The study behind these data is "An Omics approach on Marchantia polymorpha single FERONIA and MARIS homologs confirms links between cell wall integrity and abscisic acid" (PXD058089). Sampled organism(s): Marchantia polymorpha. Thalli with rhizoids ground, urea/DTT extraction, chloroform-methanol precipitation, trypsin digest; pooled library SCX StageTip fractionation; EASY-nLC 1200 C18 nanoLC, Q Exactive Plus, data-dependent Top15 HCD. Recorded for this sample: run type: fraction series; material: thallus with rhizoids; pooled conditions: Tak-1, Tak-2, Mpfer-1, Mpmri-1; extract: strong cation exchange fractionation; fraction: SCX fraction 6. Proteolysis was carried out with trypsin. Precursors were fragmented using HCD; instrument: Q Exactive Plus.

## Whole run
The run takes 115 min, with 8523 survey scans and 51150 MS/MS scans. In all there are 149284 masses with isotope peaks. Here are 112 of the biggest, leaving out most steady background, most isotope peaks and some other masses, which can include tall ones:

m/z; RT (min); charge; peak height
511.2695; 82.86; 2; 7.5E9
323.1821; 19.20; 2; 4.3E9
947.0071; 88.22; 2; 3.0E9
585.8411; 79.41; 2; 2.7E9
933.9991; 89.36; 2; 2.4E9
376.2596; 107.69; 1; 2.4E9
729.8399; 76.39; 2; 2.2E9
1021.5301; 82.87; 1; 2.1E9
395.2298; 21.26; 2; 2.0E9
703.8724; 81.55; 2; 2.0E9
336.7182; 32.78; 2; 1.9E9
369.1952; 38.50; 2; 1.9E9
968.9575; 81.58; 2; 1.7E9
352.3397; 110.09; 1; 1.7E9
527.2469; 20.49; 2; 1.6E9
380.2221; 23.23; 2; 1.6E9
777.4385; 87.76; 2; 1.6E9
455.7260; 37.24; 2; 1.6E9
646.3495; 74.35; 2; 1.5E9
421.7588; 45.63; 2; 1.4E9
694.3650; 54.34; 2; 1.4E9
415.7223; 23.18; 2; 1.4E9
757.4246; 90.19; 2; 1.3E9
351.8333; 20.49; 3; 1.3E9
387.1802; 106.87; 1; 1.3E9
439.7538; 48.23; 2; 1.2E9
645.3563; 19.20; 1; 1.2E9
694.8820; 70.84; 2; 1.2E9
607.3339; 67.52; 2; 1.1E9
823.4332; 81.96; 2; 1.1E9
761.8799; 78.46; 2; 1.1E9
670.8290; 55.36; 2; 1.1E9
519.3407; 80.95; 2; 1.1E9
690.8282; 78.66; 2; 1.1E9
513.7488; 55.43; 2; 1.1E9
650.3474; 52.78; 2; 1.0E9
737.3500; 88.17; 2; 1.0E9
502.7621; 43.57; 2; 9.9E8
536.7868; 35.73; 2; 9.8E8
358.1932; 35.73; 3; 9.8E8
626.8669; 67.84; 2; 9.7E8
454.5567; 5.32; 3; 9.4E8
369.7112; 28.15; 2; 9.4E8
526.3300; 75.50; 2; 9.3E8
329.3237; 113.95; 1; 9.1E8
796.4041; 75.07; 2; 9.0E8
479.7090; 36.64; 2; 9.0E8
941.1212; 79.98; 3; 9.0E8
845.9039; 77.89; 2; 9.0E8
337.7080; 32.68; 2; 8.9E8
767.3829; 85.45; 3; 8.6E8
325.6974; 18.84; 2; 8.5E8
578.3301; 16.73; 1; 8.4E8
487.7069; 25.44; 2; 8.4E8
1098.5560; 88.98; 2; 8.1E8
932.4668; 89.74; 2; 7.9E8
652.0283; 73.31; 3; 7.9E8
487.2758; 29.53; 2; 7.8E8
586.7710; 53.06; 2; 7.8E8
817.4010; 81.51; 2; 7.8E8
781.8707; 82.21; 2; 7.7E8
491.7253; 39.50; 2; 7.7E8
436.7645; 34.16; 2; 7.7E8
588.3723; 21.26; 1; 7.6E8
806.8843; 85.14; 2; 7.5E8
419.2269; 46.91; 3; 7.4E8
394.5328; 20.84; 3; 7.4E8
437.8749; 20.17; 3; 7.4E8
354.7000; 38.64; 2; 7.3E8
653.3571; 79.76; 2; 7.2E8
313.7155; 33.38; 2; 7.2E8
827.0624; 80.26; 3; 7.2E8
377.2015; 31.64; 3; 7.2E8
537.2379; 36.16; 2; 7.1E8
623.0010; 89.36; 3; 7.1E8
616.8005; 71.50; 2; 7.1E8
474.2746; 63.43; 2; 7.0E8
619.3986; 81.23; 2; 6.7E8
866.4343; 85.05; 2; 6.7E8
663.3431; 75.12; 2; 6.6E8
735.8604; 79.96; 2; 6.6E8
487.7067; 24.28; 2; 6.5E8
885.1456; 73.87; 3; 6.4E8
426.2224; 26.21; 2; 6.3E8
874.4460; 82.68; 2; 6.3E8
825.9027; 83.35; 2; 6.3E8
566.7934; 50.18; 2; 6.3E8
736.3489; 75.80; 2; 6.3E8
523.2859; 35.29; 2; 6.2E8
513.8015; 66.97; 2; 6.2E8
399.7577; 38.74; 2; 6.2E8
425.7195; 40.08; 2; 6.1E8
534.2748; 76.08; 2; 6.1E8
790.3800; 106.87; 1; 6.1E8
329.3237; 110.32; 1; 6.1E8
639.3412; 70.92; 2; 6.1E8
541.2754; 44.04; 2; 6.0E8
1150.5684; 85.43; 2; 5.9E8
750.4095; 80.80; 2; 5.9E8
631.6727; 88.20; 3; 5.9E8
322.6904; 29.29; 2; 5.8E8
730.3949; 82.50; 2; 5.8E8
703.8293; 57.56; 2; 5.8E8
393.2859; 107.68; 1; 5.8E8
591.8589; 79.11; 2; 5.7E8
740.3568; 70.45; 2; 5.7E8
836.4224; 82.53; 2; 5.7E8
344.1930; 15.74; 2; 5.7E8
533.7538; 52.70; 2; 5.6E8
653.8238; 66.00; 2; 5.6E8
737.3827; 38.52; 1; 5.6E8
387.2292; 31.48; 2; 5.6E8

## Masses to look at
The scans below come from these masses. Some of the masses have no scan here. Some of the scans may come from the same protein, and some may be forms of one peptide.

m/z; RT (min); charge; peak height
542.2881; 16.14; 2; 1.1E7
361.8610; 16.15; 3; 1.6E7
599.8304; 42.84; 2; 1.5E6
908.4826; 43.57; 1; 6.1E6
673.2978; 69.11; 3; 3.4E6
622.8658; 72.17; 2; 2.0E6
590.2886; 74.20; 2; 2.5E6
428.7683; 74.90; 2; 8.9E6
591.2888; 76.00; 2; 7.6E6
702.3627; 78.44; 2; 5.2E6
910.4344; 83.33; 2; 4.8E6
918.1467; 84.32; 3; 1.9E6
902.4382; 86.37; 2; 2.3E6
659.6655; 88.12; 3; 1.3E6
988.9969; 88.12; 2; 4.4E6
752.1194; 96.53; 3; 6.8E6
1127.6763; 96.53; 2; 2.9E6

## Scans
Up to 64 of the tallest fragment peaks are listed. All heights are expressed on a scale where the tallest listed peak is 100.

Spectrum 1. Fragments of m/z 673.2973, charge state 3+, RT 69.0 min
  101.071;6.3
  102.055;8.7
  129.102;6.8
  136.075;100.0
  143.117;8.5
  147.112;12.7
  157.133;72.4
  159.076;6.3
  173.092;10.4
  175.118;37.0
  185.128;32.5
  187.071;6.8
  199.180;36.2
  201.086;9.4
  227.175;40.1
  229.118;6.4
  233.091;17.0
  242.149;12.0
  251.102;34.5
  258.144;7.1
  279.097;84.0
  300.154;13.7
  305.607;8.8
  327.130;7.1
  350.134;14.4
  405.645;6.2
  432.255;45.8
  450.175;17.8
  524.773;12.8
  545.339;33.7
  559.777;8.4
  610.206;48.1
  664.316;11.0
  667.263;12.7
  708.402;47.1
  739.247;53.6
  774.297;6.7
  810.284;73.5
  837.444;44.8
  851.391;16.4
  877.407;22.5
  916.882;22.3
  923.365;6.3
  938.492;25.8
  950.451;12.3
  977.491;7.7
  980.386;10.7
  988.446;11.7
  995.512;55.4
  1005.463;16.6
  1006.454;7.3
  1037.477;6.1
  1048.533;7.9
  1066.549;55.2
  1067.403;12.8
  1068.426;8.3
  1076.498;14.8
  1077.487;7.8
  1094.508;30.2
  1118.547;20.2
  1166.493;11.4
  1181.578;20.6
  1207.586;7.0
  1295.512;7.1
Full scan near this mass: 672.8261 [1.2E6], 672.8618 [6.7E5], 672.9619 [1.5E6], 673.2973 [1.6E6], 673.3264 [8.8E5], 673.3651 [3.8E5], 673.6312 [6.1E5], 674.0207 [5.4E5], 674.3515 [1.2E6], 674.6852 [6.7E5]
Hits:
- ALDAVDHEVSGLAEC[Carbamidomethyl]C[Carbamidomethyl]DR isolated at M+1	high, 99%
Source protein: Conserved oligomeric Golgi complex subunit 6 (AXG93_3873s1100, A0A176VJL8)
Matched peaks: 102.055 [imm E], 157.133 [a2], 175.118 [y1], 185.128 [b2], 242.149 [internal GLA], 258.144 [internal SGL], 300.154 [b3], 305.607 [y4²⁺], 405.645 [y6²⁺], 450.175 [y3], 610.206 [y4], 739.247 [y5], 810.284 [y6], 851.391 [b8], 916.882 [y16²⁺], 923.365 [y7], 950.451 [b9], 980.386 [y8], 1037.477 [b10], 1076.498 [b11-H2O], 1094.508 [b11], 1166.493 [y10], 1207.586 [b12], 1295.512 [y11]

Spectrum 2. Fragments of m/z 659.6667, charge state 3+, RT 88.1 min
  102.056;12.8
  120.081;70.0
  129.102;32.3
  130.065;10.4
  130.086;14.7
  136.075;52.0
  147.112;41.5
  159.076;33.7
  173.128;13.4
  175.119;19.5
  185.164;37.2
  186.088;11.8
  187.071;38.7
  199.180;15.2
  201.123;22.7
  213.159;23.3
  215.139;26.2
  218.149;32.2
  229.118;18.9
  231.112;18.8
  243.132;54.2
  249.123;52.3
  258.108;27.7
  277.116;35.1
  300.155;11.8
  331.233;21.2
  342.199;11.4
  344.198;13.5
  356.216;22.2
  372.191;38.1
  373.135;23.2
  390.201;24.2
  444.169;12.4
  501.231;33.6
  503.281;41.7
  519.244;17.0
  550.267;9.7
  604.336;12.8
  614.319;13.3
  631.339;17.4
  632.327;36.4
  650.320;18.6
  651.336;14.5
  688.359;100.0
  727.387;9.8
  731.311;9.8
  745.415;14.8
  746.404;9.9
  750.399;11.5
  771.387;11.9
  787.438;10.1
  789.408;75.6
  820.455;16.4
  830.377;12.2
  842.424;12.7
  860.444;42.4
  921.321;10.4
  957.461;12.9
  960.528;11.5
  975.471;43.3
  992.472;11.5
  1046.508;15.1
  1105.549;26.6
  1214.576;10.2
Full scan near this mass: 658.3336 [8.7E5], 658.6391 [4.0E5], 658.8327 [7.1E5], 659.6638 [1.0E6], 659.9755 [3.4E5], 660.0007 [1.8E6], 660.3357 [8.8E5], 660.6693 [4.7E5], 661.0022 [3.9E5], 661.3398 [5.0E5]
Hits:
- EFLELIDAADATGQGDIAK	high, 99%
Source protein: Uncharacterized protein (AXG93_4324s1290, A0A176W1P3)
Matched peaks: 102.056 [a1], 120.081 [imm F], 129.102 [y1-H2O], 130.086 [y1-NH3], 147.112 [y1], 159.076 [internal TG], 186.088 [internal GQ], 187.071 [internal DA], 201.123 [y2-NH3], 215.139 [internal LE-CO], 218.149 [y2], 229.118 [internal ID], 243.132 [internal LE], 249.123 [a2], 258.108 [internal DAA], 277.116 [b2], 300.155 [internal IDA], 331.233 [y3], 342.199 [internal LID], 356.216 [internal LEL], 372.191 [b3-H2O], 373.135 [internal DAAD], 390.201 [b3], 501.231 [b4-H2O], 503.281 [y5], 519.244 [b4], 550.267 [y12-H2O²⁺], 604.336 [a5], 614.319 [b5-H2O], 631.339 [y6], 632.327 [b5], 688.359 [y7], 745.415 [b6], 789.408 [y8], 842.424 [b7-H2O], 860.444 [b7], 957.461 [y10-H2O], 975.471 [y10], 1046.508 [y11]

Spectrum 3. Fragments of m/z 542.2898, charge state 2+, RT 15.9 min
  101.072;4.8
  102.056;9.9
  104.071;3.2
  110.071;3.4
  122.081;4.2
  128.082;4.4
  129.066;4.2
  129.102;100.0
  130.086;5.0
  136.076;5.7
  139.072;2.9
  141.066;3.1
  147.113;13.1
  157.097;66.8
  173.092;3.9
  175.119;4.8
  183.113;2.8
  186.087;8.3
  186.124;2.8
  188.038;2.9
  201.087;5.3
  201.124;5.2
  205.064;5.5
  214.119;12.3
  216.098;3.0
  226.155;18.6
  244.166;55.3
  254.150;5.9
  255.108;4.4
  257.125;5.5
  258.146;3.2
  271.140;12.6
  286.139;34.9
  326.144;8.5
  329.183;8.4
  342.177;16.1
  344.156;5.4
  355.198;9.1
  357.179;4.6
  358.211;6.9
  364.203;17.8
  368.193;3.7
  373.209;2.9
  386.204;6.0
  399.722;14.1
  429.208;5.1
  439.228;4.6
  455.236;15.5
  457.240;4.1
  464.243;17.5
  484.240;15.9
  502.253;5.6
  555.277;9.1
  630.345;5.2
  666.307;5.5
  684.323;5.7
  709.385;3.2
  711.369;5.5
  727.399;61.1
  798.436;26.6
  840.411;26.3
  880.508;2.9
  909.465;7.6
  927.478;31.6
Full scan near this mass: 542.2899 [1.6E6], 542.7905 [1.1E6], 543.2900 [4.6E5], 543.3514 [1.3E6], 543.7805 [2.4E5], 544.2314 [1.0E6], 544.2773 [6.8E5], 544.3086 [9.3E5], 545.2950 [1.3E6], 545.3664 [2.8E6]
Hits:
- GVEAPKEEPK	high, 99%
Source protein: Uncharacterized protein (AXG93_1774s1050, A0A176W489)
Matched peaks: 102.056 [imm E], 129.102 [a2], 130.086 [y1-NH3], 147.113 [y1], 157.097 [b2], 173.092 [internal EA-CO], 201.087 [internal EA], 226.155 [y2-H2O], 244.166 [y2], 258.146 [a3], 286.139 [b3], 329.183 [a4], 355.198 [y3-H2O], 357.179 [b4], 364.203 [y6²⁺], 373.209 [y3], 399.722 [y7²⁺], 455.236 [y8-H2O²⁺], 464.243 [y8²⁺], 484.240 [y4-H2O], 502.253 [y4], 630.345 [y5], 709.385 [y6-H2O], 711.369 [b7], 727.399 [y6], 798.436 [y7], 840.411 [b8], 909.465 [y8-H2O], 927.478 [y8]

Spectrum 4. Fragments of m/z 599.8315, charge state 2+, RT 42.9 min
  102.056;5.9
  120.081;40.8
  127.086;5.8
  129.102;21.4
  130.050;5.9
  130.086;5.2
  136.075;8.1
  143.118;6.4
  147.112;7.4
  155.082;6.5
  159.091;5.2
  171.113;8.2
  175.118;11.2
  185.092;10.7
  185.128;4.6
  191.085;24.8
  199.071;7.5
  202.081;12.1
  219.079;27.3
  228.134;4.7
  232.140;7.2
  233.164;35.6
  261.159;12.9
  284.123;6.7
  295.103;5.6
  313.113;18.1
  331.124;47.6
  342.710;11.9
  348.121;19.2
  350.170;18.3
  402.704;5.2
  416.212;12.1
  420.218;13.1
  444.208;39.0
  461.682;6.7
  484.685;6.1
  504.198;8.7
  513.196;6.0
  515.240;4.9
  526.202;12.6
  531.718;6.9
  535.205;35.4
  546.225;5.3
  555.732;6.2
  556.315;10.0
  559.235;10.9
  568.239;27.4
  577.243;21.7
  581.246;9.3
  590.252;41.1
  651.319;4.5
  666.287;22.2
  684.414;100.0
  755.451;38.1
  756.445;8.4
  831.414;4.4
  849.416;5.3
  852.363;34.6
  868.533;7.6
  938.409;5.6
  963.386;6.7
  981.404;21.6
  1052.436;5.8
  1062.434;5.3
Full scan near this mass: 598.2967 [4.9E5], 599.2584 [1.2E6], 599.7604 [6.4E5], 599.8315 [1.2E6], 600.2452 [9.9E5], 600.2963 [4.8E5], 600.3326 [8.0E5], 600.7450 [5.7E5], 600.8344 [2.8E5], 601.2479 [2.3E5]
Hits:
- [Acetyl]-SSNLAPGLNRK	high, 99%
Source protein: Conserved oligomeric Golgi complex subunit 6 (AXG93_3873s1100, A0A176VJL8)
Matched peaks: 102.056 [a1], 129.102 [y1-H2O], 130.050 [b1], 130.086 [y1-NH3], 147.112 [y1], 199.071 [b2-H2O], 313.113 [b3-H2O], 331.124 [b3], 342.710 [y6²⁺], 416.212 [a4], 444.208 [b4], 515.240 [b5], 684.414 [y6], 755.451 [y7], 868.533 [y8]
Further peaks fit a co-eluting peptide: M[Oxidation]AEWMDSTGR [z=2] - 175.118 [y1], 219.079 [b2], 232.140 [y2], 348.121 [b3], 420.218 [y4], 666.287 [y6], 852.363 [y7], 981.404 [y8]

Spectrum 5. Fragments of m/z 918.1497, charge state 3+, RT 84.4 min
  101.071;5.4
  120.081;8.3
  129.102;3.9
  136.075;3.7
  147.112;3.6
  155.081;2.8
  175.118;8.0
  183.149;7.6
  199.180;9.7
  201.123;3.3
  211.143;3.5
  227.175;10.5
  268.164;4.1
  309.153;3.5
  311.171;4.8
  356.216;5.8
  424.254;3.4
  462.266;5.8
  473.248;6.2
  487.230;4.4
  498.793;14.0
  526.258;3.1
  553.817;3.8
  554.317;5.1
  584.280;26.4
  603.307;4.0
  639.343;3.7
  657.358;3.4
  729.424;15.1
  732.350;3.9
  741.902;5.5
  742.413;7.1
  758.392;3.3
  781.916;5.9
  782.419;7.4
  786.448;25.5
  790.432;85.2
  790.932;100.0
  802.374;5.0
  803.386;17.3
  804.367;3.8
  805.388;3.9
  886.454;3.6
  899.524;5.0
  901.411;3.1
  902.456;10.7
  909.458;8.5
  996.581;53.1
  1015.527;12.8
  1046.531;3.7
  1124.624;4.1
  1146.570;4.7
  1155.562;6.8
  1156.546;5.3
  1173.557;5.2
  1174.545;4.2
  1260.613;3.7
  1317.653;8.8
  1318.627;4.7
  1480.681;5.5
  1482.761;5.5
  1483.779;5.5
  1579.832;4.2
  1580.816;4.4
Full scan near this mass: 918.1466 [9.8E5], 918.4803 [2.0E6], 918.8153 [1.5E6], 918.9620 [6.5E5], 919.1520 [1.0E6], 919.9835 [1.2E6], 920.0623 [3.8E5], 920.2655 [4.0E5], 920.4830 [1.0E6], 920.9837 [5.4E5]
Hits:
- AAISQSVTQEGTPPGGFQPLGPGLSSIR	fairly high, 90%
Source protein: Uncharacterized protein (AXG93_4324s1290, A0A176W1P3)
Matched peaks: 101.071 [imm Q], 120.081 [imm F], 155.081 [internal PG], 175.118 [y1], 183.149 [internal PL-CO], 201.123 [internal IS], 211.143 [internal PL], 268.164 [internal PLG], 309.153 [internal PPGG], 356.216 [y7-H2O²⁺], 462.266 [y4], 487.230 [internal PGGFQ], 498.793 [y10²⁺], 553.817 [y11-H2O²⁺], 554.317 [y11-NH3²⁺], 584.280 [internal PPGGFQ], 639.343 [b7-H2O], 657.358 [b7], 729.424 [y7], 741.902 [y15²⁺], 758.392 [b8], 781.916 [y16-NH3²⁺], 782.419 [y16-NH3²⁺ 13C], 786.448 [y8], 790.432 [y16²⁺], 790.932 [y16²⁺ 13C], 886.454 [b9], 899.524 [y9], 996.581 [y10], 1124.624 [y11], 1155.562 [b12-H2O], 1156.546 [b12-NH3], 1173.557 [b12], 1579.832 [y16]

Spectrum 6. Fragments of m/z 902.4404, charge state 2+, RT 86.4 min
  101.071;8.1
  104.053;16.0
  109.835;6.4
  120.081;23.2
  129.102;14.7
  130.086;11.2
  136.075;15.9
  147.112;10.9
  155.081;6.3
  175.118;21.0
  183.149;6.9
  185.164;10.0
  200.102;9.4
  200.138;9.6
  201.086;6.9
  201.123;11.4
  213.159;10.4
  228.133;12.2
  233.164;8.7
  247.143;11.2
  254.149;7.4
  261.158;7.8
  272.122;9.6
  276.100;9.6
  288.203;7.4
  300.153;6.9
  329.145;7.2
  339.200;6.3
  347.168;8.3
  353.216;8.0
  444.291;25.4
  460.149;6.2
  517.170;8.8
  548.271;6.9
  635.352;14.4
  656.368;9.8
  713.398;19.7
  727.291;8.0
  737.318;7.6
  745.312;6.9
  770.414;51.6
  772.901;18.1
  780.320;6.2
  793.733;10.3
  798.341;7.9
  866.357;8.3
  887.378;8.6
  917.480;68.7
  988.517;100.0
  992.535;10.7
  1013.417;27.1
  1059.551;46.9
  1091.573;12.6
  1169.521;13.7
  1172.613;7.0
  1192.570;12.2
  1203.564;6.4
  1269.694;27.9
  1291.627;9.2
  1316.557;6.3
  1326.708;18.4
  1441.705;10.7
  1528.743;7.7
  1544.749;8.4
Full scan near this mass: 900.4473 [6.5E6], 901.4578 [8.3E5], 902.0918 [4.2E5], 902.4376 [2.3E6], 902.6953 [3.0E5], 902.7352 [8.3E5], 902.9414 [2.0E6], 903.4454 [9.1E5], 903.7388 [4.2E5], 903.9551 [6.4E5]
Hits:
- SGMSDGPLAAFGGPDGVIR	high, 99%
Source protein: Uncharacterized protein (AXG93_4324s1290, A0A176W1P3)
Matched peaks: 104.053 [imm M], 120.081 [imm F], 155.081 [internal GP], 175.118 [y1], 185.164 [internal VI-CO], 213.159 [internal VI], 272.122 [internal DGV], 276.100 [b3], 288.203 [y2], 339.200 [internal GPLA], 347.168 [internal AAFG], 353.216 [internal PLAA], 444.291 [y4], 460.149 [b5-H2O], 517.170 [b6-H2O], 635.352 [y13²⁺], 656.368 [y6], 713.398 [y7], 745.312 [b8], 770.414 [y8], 798.341 [b9-H2O], 887.378 [b10], 917.480 [y9], 988.517 [y10], 1059.551 [y11], 1269.694 [y13], 1326.708 [y14]

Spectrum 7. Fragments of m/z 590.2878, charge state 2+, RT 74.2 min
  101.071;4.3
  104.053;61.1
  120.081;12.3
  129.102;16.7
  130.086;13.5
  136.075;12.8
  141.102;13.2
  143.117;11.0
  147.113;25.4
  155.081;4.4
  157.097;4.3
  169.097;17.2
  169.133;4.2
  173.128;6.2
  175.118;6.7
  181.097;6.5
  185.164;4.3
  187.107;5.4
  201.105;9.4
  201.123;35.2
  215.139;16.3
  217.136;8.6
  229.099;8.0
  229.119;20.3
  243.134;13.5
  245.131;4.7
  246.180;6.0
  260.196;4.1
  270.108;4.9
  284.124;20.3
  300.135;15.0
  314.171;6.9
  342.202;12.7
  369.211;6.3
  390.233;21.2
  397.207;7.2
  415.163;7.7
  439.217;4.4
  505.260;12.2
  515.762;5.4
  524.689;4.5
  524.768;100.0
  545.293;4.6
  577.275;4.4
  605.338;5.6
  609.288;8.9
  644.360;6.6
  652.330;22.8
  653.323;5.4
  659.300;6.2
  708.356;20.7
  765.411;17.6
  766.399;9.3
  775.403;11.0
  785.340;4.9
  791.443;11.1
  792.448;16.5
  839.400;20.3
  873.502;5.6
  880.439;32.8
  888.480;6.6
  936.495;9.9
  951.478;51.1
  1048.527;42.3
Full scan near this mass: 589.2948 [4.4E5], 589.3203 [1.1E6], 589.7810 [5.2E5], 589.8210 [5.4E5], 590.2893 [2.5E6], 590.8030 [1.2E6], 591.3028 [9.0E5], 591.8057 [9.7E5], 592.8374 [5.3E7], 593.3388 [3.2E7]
Hits:
- MPADLFDGSVK	high, 99%
Source protein: F-box domain-containing protein (Mp_4g22620, A0AAF6BCP8)
Matched peaks: 104.053 [imm M], 120.081 [imm F], 129.102 [y1-H2O], 130.086 [y1-NH3], 141.102 [internal PA-CO], 147.113 [y1], 169.097 [internal PA], 187.107 [internal SV], 201.105 [a2], 201.123 [internal DL-CO], 229.099 [b2], 229.119 [internal DL], 246.180 [y2], 284.124 [internal PAD], 300.135 [b3], 390.233 [y4], 397.207 [internal PADL], 415.163 [b4], 505.260 [y5], 515.762 [y10-H2O²⁺], 524.768 [y10²⁺], 652.330 [y6], 659.300 [internal PADLFD], 765.411 [y7], 880.439 [y8], 951.478 [y9], 1048.527 [y10]

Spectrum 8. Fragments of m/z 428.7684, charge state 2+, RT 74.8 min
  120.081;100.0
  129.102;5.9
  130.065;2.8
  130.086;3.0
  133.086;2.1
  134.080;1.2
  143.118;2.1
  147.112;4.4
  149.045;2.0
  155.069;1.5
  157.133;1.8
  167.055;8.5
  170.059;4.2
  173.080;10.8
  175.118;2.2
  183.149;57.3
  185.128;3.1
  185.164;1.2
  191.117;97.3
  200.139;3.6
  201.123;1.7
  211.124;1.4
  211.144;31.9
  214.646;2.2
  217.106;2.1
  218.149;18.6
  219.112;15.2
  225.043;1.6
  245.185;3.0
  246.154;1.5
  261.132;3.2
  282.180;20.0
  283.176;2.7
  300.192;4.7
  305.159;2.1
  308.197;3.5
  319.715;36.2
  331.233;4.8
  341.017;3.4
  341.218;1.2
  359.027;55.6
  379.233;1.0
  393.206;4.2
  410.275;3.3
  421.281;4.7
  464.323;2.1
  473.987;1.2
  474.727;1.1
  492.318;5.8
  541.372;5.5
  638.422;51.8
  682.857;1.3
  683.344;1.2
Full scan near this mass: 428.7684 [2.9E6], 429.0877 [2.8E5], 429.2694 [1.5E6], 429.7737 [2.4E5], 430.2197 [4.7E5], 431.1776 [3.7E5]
Hits:
- AFPIPLAK	fairly high, 95%
Source protein: Uncharacterized protein (AXG93_4324s1290, A0A176W1P3)
Matched peaks: 120.081 [imm F], 129.102 [y1-H2O], 130.086 [y1-NH3], 147.112 [y1], 157.133 [internal LA-CO], 183.149 [internal PI-CO], 185.128 [internal LA], 191.117 [a2], 200.139 [y2-H2O], 201.123 [y2-NH3], 211.144 [internal PI], 214.646 [y4²⁺], 218.149 [y2], 219.112 [b2], 282.180 [internal PLA], 308.197 [internal PIP], 319.715 [y6²⁺], 331.233 [y3], 410.275 [y4-H2O], 421.281 [internal PIPL], 492.318 [internal PIPLA], 541.372 [y5], 638.422 [y6]

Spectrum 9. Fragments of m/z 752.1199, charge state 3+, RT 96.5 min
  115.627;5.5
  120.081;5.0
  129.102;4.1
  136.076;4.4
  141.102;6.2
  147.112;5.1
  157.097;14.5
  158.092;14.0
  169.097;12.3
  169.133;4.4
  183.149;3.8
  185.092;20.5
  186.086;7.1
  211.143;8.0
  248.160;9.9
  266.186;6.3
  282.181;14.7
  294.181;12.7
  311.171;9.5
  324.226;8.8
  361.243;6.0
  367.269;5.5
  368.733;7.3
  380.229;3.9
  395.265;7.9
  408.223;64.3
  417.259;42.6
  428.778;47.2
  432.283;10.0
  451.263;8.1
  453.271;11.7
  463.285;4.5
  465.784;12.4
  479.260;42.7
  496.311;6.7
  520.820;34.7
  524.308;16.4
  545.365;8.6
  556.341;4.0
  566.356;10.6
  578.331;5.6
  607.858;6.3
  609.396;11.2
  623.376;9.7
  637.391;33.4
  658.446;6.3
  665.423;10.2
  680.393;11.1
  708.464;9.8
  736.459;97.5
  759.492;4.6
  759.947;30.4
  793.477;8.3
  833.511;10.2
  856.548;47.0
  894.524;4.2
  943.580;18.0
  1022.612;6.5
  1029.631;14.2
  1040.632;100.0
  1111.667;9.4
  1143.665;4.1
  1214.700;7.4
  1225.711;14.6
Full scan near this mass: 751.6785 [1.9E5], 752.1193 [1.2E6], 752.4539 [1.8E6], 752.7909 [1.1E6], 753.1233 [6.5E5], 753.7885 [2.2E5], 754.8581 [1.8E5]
Hits:
- APLIEIVPPVNAPSPTILALTK	high, 98%
Source protein: Uncharacterized protein (AXG93_4324s1290, A0A176W1P3)
Matched peaks: 129.102 [y1-H2O], 141.102 [a2], 147.112 [y1], 157.097 [internal PS-CO], 158.092 [internal NA-CO], 169.097 [b2], 183.149 [internal PL-CO], 185.092 [internal PS], 186.086 [internal NA], 211.143 [internal PL], 248.160 [y2], 282.181 [b3], 294.181 [internal VPP], 311.171 [internal PVN], 324.226 [internal PLI], 361.243 [y3], 367.269 [a4], 395.265 [b4], 408.223 [internal PPVN], 428.778 [y8²⁺], 432.283 [y4], 453.271 [internal PLIE], 463.285 [y9-H2O²⁺], 479.260 [internal PPVNA], 496.311 [a5], 520.820 [y10²⁺], 524.308 [b5], 545.365 [y5], 556.341 [y11²⁺], 566.356 [internal PLIEI], 609.396 [a6], 637.391 [b6], 658.446 [y6], 665.423 [internal PLIEIV], 708.464 [a7], 736.459 [b7], 759.492 [y7], 759.947 [y15²⁺], 833.511 [b8], 856.548 [y8], 943.580 [y9], 1029.631 [b10], 1040.632 [y10], 1111.667 [y11], 1143.665 [b11], 1214.700 [b12], 1225.711 [y12]

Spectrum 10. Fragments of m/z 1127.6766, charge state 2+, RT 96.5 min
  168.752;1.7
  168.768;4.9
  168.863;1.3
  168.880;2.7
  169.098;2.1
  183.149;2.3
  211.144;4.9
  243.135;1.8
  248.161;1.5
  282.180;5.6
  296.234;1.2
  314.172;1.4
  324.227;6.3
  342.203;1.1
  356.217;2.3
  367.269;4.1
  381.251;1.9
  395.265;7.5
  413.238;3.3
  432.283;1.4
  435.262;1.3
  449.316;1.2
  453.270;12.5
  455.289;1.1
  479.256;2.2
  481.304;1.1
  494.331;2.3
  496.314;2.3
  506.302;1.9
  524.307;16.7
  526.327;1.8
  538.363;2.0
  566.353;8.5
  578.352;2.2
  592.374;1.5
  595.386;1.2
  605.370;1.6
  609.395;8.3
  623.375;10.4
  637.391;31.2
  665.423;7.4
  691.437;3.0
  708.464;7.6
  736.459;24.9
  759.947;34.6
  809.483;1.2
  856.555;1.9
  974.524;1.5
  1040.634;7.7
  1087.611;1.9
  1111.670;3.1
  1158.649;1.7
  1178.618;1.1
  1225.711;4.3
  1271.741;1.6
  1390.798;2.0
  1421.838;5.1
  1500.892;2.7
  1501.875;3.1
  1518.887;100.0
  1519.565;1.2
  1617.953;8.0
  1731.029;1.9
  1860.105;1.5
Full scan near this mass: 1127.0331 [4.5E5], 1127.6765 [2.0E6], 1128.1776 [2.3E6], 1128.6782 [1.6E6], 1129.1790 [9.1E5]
The same neutral mass as scan 9, at another charge and at about the same time. Recurring here: that scan's b7, y2, y4, y8, y10, y11, y12 and y15²⁺.
Hits:
- APLIEIVPPVNAPSPTILALTK	high, 99%
Source protein: Uncharacterized protein (AXG93_4324s1290, A0A176W1P3)
Matched peaks: 169.098 [b2], 183.149 [internal PL-CO], 211.144 [internal PL], 243.135 [internal IE], 248.161 [y2], 282.180 [b3], 324.227 [internal PLI], 342.203 [internal EIV], 356.217 [internal LIE], 367.269 [a4], 395.265 [b4], 432.283 [y4], 453.270 [internal PLIE], 455.289 [internal IEIV], 496.314 [a5], 506.302 [b5-H2O], 524.307 [b5], 566.353 [internal PLIEI], 609.395 [a6], 637.391 [b6], 665.423 [internal PLIEIV], 708.464 [a7], 736.459 [b7], 759.947 [y15²⁺], 809.483 [y16²⁺], 856.555 [y8], 1040.634 [y10], 1111.670 [y11], 1225.711 [y12], 1421.838 [y14], 1500.892 [y15-H2O], 1501.875 [y15-NH3], 1518.887 [y15], 1617.953 [y16], 1731.029 [y17]

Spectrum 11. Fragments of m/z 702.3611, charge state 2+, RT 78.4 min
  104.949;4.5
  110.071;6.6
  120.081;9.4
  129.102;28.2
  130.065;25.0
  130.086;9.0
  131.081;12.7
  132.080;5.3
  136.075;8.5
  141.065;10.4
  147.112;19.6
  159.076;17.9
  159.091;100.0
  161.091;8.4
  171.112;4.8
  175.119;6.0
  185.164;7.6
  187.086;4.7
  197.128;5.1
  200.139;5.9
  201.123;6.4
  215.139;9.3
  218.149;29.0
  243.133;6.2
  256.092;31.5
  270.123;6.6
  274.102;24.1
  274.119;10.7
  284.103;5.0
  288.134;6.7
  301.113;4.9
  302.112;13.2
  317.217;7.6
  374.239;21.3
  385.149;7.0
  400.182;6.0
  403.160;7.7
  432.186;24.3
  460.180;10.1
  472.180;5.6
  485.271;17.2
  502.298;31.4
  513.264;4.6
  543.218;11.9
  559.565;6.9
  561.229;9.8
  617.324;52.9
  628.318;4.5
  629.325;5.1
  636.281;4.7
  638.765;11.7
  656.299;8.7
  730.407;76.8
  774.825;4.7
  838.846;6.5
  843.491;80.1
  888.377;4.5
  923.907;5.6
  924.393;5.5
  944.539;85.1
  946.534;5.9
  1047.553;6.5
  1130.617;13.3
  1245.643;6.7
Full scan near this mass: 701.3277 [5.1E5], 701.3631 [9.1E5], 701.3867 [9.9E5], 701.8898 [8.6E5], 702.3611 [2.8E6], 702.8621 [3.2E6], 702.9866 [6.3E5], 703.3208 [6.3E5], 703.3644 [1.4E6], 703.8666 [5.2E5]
Hits:
- ASDWTLLDQGVAK	high, 99%
Source protein: Uncharacterized protein (AXG93_4324s1290, A0A176W1P3)
Matched peaks: 129.102 [y1-H2O], 130.086 [y1-NH3], 131.081 [a2], 141.065 [b2-H2O], 147.112 [y1], 159.076 [b2], 159.091 [imm W], 171.112 [internal VA], 197.128 [internal TL-H2O], 200.139 [y2-H2O], 201.123 [y2-NH3], 215.139 [internal TL], 218.149 [y2], 256.092 [b3-H2O], 270.123 [internal WT-H2O], 274.102 [b3], 274.119 [internal DW-CO], 288.134 [internal WT], 301.113 [internal DQG], 302.112 [internal DW], 317.217 [y3], 374.239 [y4], 385.149 [internal DWT-H2O], 400.182 [internal DQGV], 403.160 [internal DWT], 432.186 [a4], 460.180 [b4], 485.271 [y5-NH3], 502.298 [y5], 543.218 [b5-H2O], 561.229 [b5], 617.324 [y6], 656.299 [b6-H2O], 730.407 [y7], 843.491 [y8], 944.539 [y9], 1130.617 [y10], 1245.643 [y11]

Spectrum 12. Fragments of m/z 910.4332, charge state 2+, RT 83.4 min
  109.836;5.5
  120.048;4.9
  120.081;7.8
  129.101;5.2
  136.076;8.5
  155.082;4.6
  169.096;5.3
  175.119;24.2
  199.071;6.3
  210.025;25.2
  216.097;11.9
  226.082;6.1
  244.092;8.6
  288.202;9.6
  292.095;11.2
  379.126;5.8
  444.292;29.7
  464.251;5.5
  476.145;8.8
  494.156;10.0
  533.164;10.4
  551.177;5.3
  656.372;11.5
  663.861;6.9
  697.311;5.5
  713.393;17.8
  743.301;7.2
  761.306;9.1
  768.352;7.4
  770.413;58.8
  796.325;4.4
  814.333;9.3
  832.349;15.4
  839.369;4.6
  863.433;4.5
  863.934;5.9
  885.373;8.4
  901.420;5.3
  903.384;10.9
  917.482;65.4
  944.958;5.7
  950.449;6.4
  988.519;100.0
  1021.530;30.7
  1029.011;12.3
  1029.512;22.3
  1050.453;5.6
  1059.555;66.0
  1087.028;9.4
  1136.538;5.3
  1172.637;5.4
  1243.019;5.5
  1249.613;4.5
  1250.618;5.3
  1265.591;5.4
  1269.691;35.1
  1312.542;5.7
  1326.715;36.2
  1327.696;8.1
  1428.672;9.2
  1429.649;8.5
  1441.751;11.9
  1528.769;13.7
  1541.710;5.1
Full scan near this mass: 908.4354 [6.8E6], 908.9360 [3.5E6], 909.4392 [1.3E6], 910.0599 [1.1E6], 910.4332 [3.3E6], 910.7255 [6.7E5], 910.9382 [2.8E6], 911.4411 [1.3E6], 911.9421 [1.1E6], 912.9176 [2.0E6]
Relative to scan 6, the neutral mass is about 15.99 Da heavier. Shared peaks include scan 6's y6, y7, y8, y9, y10, y11, y13 and y14. Shifted by that mass: that scan's b8 to 761.306, b10 to 903.384.
Hits:
- SGM[Oxidation]SDGPLAAFGGPDGVIR	high, 99%
Source protein: Uncharacterized protein (AXG93_4324s1290, A0A176W1P3)
Matched peaks: 120.081 [imm F], 155.082 [internal GP], 175.119 [y1], 288.202 [y2], 292.095 [b3], 379.126 [b4], 444.292 [y4], 476.145 [b5-H2O], 494.156 [b5], 533.164 [b6-H2O], 551.177 [b6], 656.372 [y6], 663.861 [y14²⁺], 697.311 [b8-CH4SO], 713.393 [y7], 743.301 [b8-H2O], 761.306 [b8], 768.352 [b9-CH4SO], 770.413 [y8], 814.333 [b9-H2O], 832.349 [b9], 885.373 [b10-H2O], 903.384 [b10], 917.482 [y9], 988.519 [y10], 1050.453 [b11], 1059.555 [y11], 1172.637 [y12], 1269.691 [y13], 1326.715 [y14], 1441.751 [y15], 1528.769 [y16]

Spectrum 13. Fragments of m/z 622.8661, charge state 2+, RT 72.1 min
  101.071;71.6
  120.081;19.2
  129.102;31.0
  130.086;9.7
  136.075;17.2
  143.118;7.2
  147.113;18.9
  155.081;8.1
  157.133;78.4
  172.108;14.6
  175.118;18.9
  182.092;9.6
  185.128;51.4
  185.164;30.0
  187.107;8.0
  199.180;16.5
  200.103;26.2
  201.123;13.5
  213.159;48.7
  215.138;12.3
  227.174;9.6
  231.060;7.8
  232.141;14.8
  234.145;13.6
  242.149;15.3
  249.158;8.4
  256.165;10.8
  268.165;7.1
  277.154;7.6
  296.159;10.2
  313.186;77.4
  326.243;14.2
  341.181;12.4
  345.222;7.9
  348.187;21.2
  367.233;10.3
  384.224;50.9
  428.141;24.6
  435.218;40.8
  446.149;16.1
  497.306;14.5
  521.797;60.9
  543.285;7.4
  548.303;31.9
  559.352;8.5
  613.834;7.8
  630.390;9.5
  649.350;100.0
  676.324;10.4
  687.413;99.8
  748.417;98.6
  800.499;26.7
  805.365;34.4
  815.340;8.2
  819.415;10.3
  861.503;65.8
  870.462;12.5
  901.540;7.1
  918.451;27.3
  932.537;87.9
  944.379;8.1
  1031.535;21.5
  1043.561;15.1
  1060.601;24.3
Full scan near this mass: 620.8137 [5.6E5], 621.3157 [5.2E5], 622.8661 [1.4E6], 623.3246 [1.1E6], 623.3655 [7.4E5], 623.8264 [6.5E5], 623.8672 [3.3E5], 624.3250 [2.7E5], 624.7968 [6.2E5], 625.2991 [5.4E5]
Hits:
- ALQALVTLSNSK	high, 99%
Source protein: Uncharacterized protein (AXG93_4324s1290, A0A176W1P3)
Matched peaks: 101.071 [imm Q], 129.102 [y1-H2O], 130.086 [y1-NH3], 147.113 [y1], 157.133 [a2], 172.108 [internal QA-CO], 185.128 [b2], 185.164 [internal LV-CO], 200.103 [internal QA], 201.123 [internal VT], 213.159 [internal LV], 215.138 [internal TL], 234.145 [y2], 242.149 [internal LQ], 296.159 [b3-NH3], 313.186 [b3], 348.187 [y3], 384.224 [b4], 435.218 [y4], 497.306 [b5], 521.797 [y10-H2O²⁺], 548.303 [y5], 649.350 [y6], 748.417 [y7], 861.503 [y8], 932.537 [y9], 1060.601 [y10]

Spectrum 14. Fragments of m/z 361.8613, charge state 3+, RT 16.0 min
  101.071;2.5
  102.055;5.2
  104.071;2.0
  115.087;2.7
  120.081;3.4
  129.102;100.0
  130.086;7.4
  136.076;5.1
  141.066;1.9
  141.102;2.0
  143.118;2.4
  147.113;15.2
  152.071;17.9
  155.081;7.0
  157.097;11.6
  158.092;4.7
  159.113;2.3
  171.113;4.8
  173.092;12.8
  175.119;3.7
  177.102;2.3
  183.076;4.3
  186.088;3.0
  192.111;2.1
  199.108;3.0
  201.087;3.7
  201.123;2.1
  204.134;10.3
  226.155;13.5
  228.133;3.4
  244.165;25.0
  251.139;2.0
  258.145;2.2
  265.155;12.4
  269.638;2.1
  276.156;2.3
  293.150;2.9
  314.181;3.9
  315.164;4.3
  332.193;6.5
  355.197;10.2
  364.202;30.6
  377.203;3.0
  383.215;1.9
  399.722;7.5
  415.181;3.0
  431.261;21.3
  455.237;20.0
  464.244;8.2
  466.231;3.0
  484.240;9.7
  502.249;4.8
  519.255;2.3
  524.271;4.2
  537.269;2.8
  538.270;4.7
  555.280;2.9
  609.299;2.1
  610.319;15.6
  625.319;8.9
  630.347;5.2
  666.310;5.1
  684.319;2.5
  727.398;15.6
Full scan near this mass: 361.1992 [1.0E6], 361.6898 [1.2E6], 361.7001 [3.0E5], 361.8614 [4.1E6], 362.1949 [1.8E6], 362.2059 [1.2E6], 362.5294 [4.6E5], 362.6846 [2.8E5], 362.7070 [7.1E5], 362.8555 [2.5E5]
Same neutral mass as scan 3, at another charge and at about the same time. The peaks in common include that scan's y1, y2, y4, y5, y6, y6²⁺, y7²⁺ and y8²⁺.
Hits:
- GVEAPKEEPK	high, 99%
Source protein: Uncharacterized protein (AXG93_1774s1050, A0A176W489)
Matched peaks: 102.055 [imm E], 129.102 [a2], 130.086 [y1-NH3], 147.113 [y1], 157.097 [b2], 173.092 [internal EA-CO], 183.076 [internal EA-H2O], 201.087 [internal EA], 226.155 [y2-H2O], 244.165 [y2], 258.145 [a3], 355.197 [y3-H2O], 364.202 [y6²⁺], 399.722 [y7²⁺], 455.237 [y8-H2O²⁺], 464.244 [y8²⁺], 484.240 [y4-H2O], 502.249 [y4], 630.347 [y5], 727.398 [y6]

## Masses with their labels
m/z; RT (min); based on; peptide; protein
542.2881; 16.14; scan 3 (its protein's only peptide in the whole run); GVEAPKEEPK; Uncharacterized protein (A0A176W489) (rests on one peptide)
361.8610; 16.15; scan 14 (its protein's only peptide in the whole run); GVEAPKEEPK; Uncharacterized protein (A0A176W489) (rests on one peptide)
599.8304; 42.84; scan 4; [Acetyl]-SSNLAPGLNRK; Conserved oligomeric Golgi complex subunit 6 (A0A176VJL8)
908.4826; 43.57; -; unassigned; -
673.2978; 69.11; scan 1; ALDAVDHEVSGLAEC[Carbamidomethyl]C[Carbamidomethyl]DR isolated at M+1; Conserved oligomeric Golgi complex subunit 6 (A0A176VJL8)
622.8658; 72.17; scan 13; ALQALVTLSNSK; Uncharacterized protein (A0A176W1P3)
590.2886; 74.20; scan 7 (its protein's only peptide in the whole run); MPADLFDGSVK; F-box domain-containing protein (A0AAF6BCP8) (rests on one peptide)
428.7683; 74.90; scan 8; AFPIPLAK; Uncharacterized protein (A0A176W1P3)
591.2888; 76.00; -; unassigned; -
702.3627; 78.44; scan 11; ASDWTLLDQGVAK; Uncharacterized protein (A0A176W1P3)
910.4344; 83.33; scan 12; SGM[Oxidation]SDGPLAAFGGPDGVIR; Uncharacterized protein (A0A176W1P3)
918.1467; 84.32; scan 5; AAISQSVTQEGTPPGGFQPLGPGLSSIR; Uncharacterized protein (A0A176W1P3)
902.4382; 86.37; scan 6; SGMSDGPLAAFGGPDGVIR; Uncharacterized protein (A0A176W1P3)
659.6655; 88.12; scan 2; EFLELIDAADATGQGDIAK; Uncharacterized protein (A0A176W1P3)
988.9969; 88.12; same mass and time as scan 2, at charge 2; EFLELIDAADATGQGDIAK; Uncharacterized protein (A0A176W1P3)
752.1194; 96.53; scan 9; APLIEIVPPVNAPSPTILALTK; Uncharacterized protein (A0A176W1P3)
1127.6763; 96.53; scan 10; APLIEIVPPVNAPSPTILALTK; Uncharacterized protein (A0A176W1P3)

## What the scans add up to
- Scans 1 and 4: 2 peptides of Conserved oligomeric Golgi complex subunit 6 (AXG93_3873s1100, A0A176VJL8). These scans cover residues 2-12 and 73-90 of its 719 residues.
- Scans 2, 5, 6, 8, 9, 10, 11, 12 and 13: 7 peptides of Uncharacterized protein (AXG93_4324s1290, A0A176W1P3). These scans cover residues 107-134, 179-197, 507-519, 957-968, 1008-1026, 1185-1206 and 1383-1390 of its 1478 residues.